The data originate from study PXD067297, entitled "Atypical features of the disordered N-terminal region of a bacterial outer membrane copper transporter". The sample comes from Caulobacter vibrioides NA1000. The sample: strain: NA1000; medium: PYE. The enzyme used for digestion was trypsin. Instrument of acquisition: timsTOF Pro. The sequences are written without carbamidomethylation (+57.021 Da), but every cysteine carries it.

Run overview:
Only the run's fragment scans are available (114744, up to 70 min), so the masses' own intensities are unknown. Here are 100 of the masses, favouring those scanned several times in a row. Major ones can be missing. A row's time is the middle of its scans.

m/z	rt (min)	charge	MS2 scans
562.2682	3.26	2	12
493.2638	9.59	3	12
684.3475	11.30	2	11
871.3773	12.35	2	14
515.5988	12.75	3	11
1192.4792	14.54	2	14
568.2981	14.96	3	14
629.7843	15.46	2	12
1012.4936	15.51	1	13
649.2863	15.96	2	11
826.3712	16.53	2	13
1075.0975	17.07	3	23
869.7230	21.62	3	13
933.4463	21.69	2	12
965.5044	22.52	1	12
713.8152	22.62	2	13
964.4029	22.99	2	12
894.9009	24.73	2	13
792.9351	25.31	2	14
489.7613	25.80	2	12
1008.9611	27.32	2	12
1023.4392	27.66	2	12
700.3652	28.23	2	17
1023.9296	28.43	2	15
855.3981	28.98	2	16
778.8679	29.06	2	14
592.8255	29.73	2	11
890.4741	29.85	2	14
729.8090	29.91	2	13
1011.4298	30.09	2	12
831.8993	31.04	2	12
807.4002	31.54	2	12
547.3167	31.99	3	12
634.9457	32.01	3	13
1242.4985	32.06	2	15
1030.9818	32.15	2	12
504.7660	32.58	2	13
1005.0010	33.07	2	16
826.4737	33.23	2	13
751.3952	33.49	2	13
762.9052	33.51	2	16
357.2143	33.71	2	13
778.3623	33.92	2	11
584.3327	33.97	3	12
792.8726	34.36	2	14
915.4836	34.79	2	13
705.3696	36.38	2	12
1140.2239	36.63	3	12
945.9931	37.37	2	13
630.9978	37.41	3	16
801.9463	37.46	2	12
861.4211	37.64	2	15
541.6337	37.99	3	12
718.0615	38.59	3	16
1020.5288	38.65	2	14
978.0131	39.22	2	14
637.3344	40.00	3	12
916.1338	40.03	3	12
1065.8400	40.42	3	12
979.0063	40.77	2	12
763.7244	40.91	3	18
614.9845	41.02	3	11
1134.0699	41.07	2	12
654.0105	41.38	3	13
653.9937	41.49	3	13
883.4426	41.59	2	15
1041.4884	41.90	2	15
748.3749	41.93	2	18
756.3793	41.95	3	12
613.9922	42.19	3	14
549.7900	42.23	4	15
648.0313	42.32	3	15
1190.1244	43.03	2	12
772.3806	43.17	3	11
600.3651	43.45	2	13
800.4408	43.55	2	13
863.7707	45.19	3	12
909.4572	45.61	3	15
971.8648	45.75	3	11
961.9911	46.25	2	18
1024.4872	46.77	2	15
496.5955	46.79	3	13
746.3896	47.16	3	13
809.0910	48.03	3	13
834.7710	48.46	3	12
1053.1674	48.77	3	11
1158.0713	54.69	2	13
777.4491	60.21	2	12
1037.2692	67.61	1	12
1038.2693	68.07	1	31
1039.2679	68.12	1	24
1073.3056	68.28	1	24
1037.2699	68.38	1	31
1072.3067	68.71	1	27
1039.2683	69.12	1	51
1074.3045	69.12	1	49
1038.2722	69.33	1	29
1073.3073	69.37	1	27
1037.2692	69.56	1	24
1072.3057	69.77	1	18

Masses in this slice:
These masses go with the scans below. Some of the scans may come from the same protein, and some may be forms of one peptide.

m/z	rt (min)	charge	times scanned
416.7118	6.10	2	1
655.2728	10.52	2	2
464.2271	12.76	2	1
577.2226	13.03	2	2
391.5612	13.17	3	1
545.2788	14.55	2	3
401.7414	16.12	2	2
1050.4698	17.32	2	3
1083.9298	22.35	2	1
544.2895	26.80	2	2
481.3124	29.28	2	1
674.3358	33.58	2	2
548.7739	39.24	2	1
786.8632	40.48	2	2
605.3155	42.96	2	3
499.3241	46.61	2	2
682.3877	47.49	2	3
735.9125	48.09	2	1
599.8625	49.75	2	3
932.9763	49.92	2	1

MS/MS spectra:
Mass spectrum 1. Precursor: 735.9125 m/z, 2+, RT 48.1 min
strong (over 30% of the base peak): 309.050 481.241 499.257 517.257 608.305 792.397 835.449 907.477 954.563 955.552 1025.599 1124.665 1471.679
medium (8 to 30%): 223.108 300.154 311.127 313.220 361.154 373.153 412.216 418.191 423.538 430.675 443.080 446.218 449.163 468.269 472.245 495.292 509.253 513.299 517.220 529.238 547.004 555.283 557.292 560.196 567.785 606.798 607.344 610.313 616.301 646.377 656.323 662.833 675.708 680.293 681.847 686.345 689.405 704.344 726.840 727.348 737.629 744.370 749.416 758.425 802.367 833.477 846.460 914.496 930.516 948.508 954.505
Putative peptide: SGTTVAPLDLVELR (confidence 60%) / other (confidence 40%)
Protein: GntR-family transcriptional regulator (CCNA_02744, A0A0H3CAL5), if the peptide is right
Peak assignments:
m/z 446.22: b5
m/z 499.26: b6-H2O
m/z 513.30: y9++
m/z 517.26: b6
m/z 954.56: y8
m/z 1025.60: y9
m/z 1124.67: y10

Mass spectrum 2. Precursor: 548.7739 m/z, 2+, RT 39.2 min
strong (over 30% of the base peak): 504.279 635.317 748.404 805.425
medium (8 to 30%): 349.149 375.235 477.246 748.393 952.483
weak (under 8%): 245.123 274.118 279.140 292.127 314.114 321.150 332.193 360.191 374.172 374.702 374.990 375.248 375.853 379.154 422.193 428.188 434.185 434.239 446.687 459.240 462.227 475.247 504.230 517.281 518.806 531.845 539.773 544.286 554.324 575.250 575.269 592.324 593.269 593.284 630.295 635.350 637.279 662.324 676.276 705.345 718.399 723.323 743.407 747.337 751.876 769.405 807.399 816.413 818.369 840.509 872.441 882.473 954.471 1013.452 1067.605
Putative peptide: SGFGLMEISR (confidence 99%)
Protein: Ribonuclease E (rne, A0A0H3CAR6)
Peak assignments:
m/z 245.12: y2-NH3
m/z 274.12: b3-H2O
m/z 292.13: b3
m/z 349.15: b4
m/z 374.17: int(LME)
m/z 374.70: y6++
m/z 375.24: y3
m/z 434.24: a5
m/z 462.23: b5
m/z 504.28: y4
m/z 539.77: p-H2O++
m/z 575.27: b6-H2O
m/z 593.27: b6
m/z 635.32: y5
m/z 748.40: y6
m/z 805.43: y7
m/z 952.48: y8

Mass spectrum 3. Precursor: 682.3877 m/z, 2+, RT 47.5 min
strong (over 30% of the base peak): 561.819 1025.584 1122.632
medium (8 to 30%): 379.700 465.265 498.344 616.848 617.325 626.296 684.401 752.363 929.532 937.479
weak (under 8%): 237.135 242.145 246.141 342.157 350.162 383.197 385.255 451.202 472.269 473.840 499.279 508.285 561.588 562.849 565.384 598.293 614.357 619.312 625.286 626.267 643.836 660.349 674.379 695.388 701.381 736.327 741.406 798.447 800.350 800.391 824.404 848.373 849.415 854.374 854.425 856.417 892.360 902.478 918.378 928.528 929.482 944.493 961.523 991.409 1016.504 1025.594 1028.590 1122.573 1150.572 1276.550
Putative peptide: IQPPPFADLPLR (confidence 99%)
Protein: ABC-2 type transport system permease protein (B7Z12_11055, A0A258D4T9)
Peak assignments:
m/z 385.26: y3
m/z 498.34: y4
m/z 561.82: y10++
m/z 616.85: y11-H2O++
m/z 617.33: y11-NH3++
m/z 684.40: y6
m/z 849.42: b8-NH3
m/z 928.53: y8
m/z 929.53: y8 iso1
m/z 961.52: b9-H2O
m/z 1025.58: y9
m/z 1122.63: y10

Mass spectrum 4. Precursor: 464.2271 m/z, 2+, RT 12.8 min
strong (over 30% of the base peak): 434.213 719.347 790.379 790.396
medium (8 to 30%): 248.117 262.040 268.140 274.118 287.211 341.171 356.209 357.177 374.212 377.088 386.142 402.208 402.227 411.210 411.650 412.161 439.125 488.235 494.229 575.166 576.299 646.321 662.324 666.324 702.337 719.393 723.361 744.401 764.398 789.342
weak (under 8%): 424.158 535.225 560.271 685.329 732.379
Putative peptide: HAGLDMQR (confidence 99%)
Protein: histidine kinase (CCNA_01755, A0A0H3CA83)
Peak assignments:
m/z 248.12: b3-H2O
m/z 434.21: y3
m/z 494.23: b5
m/z 662.32: y5
m/z 702.34: y6-NH3
m/z 719.35: y6
m/z 790.40: y7

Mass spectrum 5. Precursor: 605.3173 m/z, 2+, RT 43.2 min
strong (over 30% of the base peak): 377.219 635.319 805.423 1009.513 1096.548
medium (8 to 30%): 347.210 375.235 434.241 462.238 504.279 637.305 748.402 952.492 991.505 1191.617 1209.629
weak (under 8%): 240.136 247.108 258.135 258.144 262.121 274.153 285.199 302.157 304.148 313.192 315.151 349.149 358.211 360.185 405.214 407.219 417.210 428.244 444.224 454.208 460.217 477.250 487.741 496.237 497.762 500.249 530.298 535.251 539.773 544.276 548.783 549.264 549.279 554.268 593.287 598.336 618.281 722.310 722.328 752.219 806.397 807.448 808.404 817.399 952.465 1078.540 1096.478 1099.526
Against scan 2, the neutral mass is about 113.09 Da heavier. Shared peaks include scan 2's y3, y4, y5, y6, y7 and y8. Moved by the same mass: that scan's b3 to 405.21 (b4 here), b4 to 462.24 (b5 here).
Putative peptide: ISGFGLMEISR (confidence 99%)
Protein: Ribonuclease E (rne, A0A0H3CAR6)
Peak assignments:
m/z 240.14: b3-H2O
m/z 258.14: b3
m/z 262.12: int(GFG)
m/z 349.15: int(SGFG)
m/z 358.21: y3-NH3
m/z 375.24: y3
m/z 377.22: a4
m/z 405.21: b4
m/z 434.24: a5
m/z 444.22: b5-H2O
m/z 462.24: b5
m/z 504.28: y4
m/z 539.77: y10-H2O++
m/z 635.32: y5
m/z 748.40: y6
m/z 805.42: y7
m/z 817.40: b8-H2O
m/z 952.49: y8
m/z 991.51: y9-H2O
m/z 1009.51: y9
m/z 1078.54: y10-H2O
m/z 1096.55: y10
m/z 1209.63: p

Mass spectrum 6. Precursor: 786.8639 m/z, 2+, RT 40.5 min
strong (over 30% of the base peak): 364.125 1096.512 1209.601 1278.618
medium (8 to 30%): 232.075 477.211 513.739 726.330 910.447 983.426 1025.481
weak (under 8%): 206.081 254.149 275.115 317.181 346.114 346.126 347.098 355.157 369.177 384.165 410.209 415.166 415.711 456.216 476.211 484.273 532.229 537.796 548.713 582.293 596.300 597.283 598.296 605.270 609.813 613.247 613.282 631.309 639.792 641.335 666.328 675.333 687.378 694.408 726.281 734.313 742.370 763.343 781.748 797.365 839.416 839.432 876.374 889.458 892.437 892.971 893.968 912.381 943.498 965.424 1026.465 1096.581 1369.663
Putative peptide: TLM(+15.99)GEDASESLFTR (confidence 60%) / other (confidence 40%)
Protein: ABC-2 type transport system permease protein (B7Z12_11055, A0A258D4T9), if the peptide is right
Peak assignments:
m/z 597.28: y11-H2O++
m/z 734.31: b7
m/z 839.43: y7
m/z 892.44: y8-H2O
m/z 910.45: y8
m/z 1025.48: y9

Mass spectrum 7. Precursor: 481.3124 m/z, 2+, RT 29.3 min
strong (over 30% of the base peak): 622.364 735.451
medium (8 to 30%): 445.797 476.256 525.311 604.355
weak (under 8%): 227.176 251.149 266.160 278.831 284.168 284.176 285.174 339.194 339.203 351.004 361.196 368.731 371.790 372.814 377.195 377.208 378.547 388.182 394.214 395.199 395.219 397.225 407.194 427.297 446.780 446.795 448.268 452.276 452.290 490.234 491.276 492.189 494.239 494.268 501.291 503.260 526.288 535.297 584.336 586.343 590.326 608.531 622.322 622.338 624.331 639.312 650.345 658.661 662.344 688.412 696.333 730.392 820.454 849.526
Putative peptide: ILIPLQHK (confidence 99%)
Protein: GntR-family transcriptional regulator (CCNA_02744, A0A0H3CAL5)
Peak assignments:
m/z 227.18: b2
m/z 266.16: y2-H2O
m/z 284.17: y2
m/z 339.20: int(PLQ)
m/z 395.20: y3-NH3
m/z 476.26: int(PLQH)
m/z 525.31: y4
m/z 622.36: y5
m/z 735.45: y6

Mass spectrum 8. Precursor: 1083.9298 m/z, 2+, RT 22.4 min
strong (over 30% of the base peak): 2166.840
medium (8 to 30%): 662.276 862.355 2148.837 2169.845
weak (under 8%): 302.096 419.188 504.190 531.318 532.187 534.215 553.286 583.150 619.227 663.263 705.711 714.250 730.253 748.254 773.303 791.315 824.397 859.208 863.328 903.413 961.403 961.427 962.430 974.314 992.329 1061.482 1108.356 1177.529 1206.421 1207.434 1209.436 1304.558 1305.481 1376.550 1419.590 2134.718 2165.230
Putative peptide: DGETESEDEDVVAEGADEDR (confidence 99%)
Protein: Ribonuclease E (rne, A0A0H3CAR6)
Peak assignments:
m/z 302.10: b3
m/z 419.19: y3
m/z 504.19: a5
m/z 532.19: b5
m/z 534.22: y4
m/z 619.23: b6
m/z 662.28: y6
m/z 730.25: b7-H2O
m/z 748.25: b7
m/z 773.30: y7-H2O
m/z 791.32: y7
m/z 862.36: y8
m/z 961.43: y9
m/z 962.43: y9 iso1
m/z 974.31: b9-H2O
m/z 992.33: b9
m/z 1206.42: b11
m/z 1207.43: b11 iso1
m/z 1304.56: y12
m/z 1305.48: b12
m/z 1376.55: b13
m/z 1419.59: y13
m/z 2166.84: p

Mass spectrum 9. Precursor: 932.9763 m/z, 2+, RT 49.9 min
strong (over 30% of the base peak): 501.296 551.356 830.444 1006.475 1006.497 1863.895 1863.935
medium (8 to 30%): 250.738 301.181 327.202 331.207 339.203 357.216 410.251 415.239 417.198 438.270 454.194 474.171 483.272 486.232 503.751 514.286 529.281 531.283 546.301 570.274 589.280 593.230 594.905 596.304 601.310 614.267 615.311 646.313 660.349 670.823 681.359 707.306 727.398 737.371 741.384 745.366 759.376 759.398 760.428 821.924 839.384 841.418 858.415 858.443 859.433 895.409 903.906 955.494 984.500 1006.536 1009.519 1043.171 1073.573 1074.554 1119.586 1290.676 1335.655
Putative peptide: no peptide assigned
Several fragments fit a peptide of similar m/z: MNVALSELPSFTCLPGK [z=2] - b5 529.28, b8 858.44, b9 955.49, y9 1006.50, y10 1119.59, y12 1335.66

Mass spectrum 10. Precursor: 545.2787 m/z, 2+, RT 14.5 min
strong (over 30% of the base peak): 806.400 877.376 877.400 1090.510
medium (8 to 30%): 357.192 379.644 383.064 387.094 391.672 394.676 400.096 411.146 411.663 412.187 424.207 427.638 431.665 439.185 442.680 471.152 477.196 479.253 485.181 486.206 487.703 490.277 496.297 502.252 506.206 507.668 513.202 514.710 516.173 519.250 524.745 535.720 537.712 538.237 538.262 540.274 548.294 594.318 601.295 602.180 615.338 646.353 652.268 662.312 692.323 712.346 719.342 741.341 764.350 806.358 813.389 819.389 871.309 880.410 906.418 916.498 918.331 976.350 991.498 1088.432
Putative peptide: VIASGDVEGSR (confidence 90%)
Protein: GntR-family transcriptional regulator (CCNA_02744, A0A0H3CAL5)
Peak assignments:
m/z 394.68: y8-H2O++
m/z 662.31: y6
m/z 719.34: y7
m/z 806.36: y8
m/z 877.40: y9

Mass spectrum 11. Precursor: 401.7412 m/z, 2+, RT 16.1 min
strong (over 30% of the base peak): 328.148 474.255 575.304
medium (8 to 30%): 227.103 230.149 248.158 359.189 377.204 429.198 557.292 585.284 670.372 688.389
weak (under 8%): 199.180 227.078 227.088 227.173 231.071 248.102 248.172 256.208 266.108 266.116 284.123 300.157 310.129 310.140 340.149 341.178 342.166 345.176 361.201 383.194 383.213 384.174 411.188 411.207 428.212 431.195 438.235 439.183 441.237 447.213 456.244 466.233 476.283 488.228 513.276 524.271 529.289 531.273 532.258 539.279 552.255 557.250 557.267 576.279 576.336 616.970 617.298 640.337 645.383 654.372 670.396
Putative peptide: no peptide assigned

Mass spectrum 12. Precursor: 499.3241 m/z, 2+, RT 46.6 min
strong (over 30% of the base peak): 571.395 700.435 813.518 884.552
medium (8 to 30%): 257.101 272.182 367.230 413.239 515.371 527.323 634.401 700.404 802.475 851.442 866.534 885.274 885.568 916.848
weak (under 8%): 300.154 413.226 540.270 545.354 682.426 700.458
Putative peptide: LALEGLIIR (confidence 99%)
Protein: GntR-family transcriptional regulator (CCNA_02744, A0A0H3CAL5)
Peak assignments:
m/z 300.15: int(LEG)
m/z 413.24: int(LEGL)
m/z 571.40: y5
m/z 682.43: y6-H2O
m/z 700.44: y6
m/z 813.52: y7
m/z 866.53: y8-H2O
m/z 884.55: y8

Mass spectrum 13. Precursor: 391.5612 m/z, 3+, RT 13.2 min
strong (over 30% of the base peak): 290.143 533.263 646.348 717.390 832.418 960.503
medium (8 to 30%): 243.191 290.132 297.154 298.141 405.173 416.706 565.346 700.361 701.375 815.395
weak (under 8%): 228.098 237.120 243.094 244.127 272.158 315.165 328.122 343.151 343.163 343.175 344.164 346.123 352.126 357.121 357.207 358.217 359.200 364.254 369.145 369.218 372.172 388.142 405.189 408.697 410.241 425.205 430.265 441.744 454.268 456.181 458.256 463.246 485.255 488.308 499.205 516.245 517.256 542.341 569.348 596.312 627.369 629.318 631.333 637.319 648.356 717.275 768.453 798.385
Putative peptide: VLKDALKDDR (confidence 99%)
Protein: Ribonuclease E (rne, A0A0H3CAR6)
Peak assignments:
m/z 244.13: int(KD)
m/z 290.14: y2
m/z 315.17: y5-NH3++
m/z 359.20: y6++
m/z 388.14: y3-NH3
m/z 405.17: y3
m/z 416.71: y7++
m/z 516.25: y4-NH3
m/z 533.26: y4
m/z 629.32: y5-NH3
m/z 646.35: y5
m/z 700.36: y6-NH3
m/z 717.39: y6
m/z 815.40: y7-NH3
m/z 832.42: y7
m/z 960.50: y8

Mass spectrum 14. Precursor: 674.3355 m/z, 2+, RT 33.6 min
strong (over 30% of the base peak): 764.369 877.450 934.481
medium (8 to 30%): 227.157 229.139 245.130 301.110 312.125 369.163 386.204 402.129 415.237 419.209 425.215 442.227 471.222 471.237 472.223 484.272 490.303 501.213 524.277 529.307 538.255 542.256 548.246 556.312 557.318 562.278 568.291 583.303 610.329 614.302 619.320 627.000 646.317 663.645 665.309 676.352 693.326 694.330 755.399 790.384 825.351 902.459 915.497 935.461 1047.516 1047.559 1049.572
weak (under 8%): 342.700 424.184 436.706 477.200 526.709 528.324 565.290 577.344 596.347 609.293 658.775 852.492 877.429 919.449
Putative peptide: GGGELGLAQFNER (confidence 90%)
Protein: histidine kinase (CCNA_01755, A0A0H3CA83)
Peak assignments:
m/z 301.11: b4
m/z 471.22: b6
m/z 524.28: y9++
m/z 548.25: y4-NH3
m/z 693.33: y5
m/z 764.37: y6
m/z 877.45: y7
m/z 934.48: y8
m/z 1047.56: y9

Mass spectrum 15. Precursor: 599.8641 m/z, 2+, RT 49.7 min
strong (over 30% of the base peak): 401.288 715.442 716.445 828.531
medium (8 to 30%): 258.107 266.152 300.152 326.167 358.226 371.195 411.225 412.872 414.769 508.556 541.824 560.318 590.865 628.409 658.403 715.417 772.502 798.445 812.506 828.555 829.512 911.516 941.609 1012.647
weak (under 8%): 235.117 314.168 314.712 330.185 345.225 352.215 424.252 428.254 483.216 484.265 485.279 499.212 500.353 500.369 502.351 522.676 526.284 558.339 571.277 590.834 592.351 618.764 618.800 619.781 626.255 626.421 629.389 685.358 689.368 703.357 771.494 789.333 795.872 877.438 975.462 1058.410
Putative peptide: DAALLSQVLLR (confidence 99%)
Protein: ABC-2 type transport system permease protein (B7Z12_11055, A0A258D4T9)
Peak assignments:
m/z 258.11: b3
m/z 314.71: y5++
m/z 358.23: y6++
m/z 371.20: b4
m/z 401.29: y3
m/z 414.77: y7++
m/z 500.35: y4
m/z 590.87: p-H2O++
m/z 628.41: y5
m/z 715.44: y6
m/z 798.45: b8
m/z 828.53: y7
m/z 911.52: b9
m/z 941.61: y8
m/z 1012.65: y9

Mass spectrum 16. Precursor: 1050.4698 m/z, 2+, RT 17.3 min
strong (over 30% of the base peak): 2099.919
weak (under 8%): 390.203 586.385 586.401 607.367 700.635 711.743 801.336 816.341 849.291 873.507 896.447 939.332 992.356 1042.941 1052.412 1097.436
Putative peptide: TGVLEGTTHVCEHCEGTGR (confidence 60%) / other (confidence 40%)
Protein: Ribonuclease E (rne, A0A0H3CAR6), if the peptide is right
Peak assignments:
m/z 390.20: y4
m/z 816.34: y7
m/z 896.45: b9
m/z 2099.92: p

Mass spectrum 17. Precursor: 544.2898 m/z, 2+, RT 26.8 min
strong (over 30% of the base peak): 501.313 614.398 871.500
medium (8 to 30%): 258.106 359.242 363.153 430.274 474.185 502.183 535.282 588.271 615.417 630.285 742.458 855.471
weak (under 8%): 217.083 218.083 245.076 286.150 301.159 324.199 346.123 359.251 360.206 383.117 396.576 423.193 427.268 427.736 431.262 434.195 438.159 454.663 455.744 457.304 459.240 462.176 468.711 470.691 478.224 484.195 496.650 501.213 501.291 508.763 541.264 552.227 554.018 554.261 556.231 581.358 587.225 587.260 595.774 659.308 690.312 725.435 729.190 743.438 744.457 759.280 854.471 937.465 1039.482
Putative peptide: TDEQIAAALR (confidence 99%)
Protein: ABC-2 type transport system permease protein (B7Z12_11055, A0A258D4T9)
Peak assignments:
m/z 217.08: b2
m/z 245.08: int(DE)
m/z 258.11: int(EQ)
m/z 346.12: b3
m/z 359.24: y3
m/z 427.74: y8-NH3++
m/z 430.27: y4
m/z 474.19: b4
m/z 501.31: y5
m/z 535.28: p-H2O++
m/z 587.26: b5
m/z 614.40: y6
m/z 725.44: y7-NH3
m/z 742.46: y7
m/z 854.47: y8-NH3
m/z 871.50: y8

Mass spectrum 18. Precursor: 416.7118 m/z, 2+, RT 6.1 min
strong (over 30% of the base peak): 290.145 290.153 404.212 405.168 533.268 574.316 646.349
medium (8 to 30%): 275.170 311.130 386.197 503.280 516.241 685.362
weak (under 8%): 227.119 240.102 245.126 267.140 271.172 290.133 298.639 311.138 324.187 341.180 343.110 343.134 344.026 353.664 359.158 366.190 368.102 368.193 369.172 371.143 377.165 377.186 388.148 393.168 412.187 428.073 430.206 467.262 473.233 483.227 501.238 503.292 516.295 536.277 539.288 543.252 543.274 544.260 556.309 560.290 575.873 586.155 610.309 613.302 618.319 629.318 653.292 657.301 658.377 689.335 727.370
Compared with scan 13, this peptide measures about 340.25 Da lighter. The peaks in common include that scan's y2, y3, y4 and y5.
Putative peptide: DALKDDR (confidence 90%)
Protein: Ribonuclease E (rne, A0A0H3CAR6)
Peak assignments:
m/z 267.14: y4++
m/z 290.15: y2
m/z 388.15: y3-NH3
m/z 405.17: y3
m/z 516.24: y4-NH3
m/z 533.27: y4
m/z 543.27: b5
m/z 629.32: y5-NH3
m/z 646.35: y5

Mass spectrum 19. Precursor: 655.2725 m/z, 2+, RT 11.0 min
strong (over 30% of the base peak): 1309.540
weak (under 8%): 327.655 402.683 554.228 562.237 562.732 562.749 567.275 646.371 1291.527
Putative peptide: GEFGDDDEGGRR (confidence 60%) / other (confidence 40%)
Protein: Ribonuclease E (rne, A0A0H3CAR6), if the peptide is right
Peak assignments:
m/z 402.68: y7++
m/z 562.24: y10++
m/z 1309.54: p

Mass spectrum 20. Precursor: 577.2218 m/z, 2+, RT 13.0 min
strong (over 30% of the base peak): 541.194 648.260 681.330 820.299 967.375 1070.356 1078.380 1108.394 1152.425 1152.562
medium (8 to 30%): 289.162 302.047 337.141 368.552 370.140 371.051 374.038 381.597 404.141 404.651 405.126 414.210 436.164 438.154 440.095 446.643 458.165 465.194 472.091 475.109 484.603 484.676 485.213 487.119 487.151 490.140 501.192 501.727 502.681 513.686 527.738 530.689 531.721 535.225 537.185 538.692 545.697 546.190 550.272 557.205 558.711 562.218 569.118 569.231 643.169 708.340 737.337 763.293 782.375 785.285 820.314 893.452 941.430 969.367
Putative peptide: GEFGDDDEGGR (confidence 90%)
Protein: Ribonuclease E (rne, A0A0H3CAR6)
Peak assignments:
m/z 289.16: y3
m/z 648.26: y6
m/z 763.29: y7
m/z 820.31: y8
m/z 967.38: y9

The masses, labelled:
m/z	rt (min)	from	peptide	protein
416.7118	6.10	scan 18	DALKDDR	rne
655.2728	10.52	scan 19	GEFGDDDEGGRR (uncertain)	rne, if the peptide is right
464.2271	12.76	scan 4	HAGLDMQR	histidine kinase (A0A0H3CA83)
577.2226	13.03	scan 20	GEFGDDDEGGR	rne
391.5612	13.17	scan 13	VLKDALKDDR	rne
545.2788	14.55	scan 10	VIASGDVEGSR	GntR-family transcriptional regulator (A0A0H3CAL5)
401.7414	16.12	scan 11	unassigned	-
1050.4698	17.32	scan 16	TGVLEGTTHVCEHCEGTGR (uncertain)	rne, if the peptide is right
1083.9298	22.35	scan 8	DGETESEDEDVVAEGADEDR	rne
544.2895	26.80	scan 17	TDEQIAAALR	ABC-2 type transport system permease protein (A0A258D4T9)
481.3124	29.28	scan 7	ILIPLQHK	GntR-family transcriptional regulator (A0A0H3CAL5)
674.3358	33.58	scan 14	GGGELGLAQFNER	histidine kinase (A0A0H3CA83)
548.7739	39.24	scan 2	SGFGLMEISR	rne
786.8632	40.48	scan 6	TLM(+15.99)GEDASESLFTR (uncertain)	ABC-2 type transport system permease protein (A0A258D4T9), if the peptide is right
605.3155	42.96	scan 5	ISGFGLMEISR	rne
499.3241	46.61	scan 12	LALEGLIIR	GntR-family transcriptional regulator (A0A0H3CAL5)
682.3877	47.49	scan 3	IQPPPFADLPLR	ABC-2 type transport system permease protein (A0A258D4T9)
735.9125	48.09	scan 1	SGTTVAPLDLVELR (uncertain)	GntR-family transcriptional regulator (A0A0H3CAL5), if the peptide is right
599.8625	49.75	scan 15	DAALLSQVLLR	ABC-2 type transport system permease protein (A0A258D4T9)
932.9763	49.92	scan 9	unassigned	-

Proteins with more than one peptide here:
- Scans 2, 5, 8, 13, 18 and 20: 6 peptides of Ribonuclease E (rne, A0A0H3CAR6). These scans cover residues 419-428, 436-446 and 630-660 of its 898 residues. Scans 16 and 19 may belong here too.
- Scans 3, 15 and 17: 3 peptides of ABC-2 type transport system permease protein (B7Z12_11055, A0A258D4T9). These scans cover residues 230-241, 314-324 and 503-512 of its 519 residues. Scan 6 may belong here too.
- Scans 4 and 14: 2 peptides of histidine kinase (CCNA_01755, A0A0H3CA83). These scans cover residues 220-227 and 389-401 of its 550 residues.
- Scans 7, 10 and 12: 3 peptides of GntR-family transcriptional regulator (CCNA_02744, A0A0H3CAL5). These scans cover residues 78-86, 174-181 and 211-221 of its 238 residues. Scan 1 may belong here too.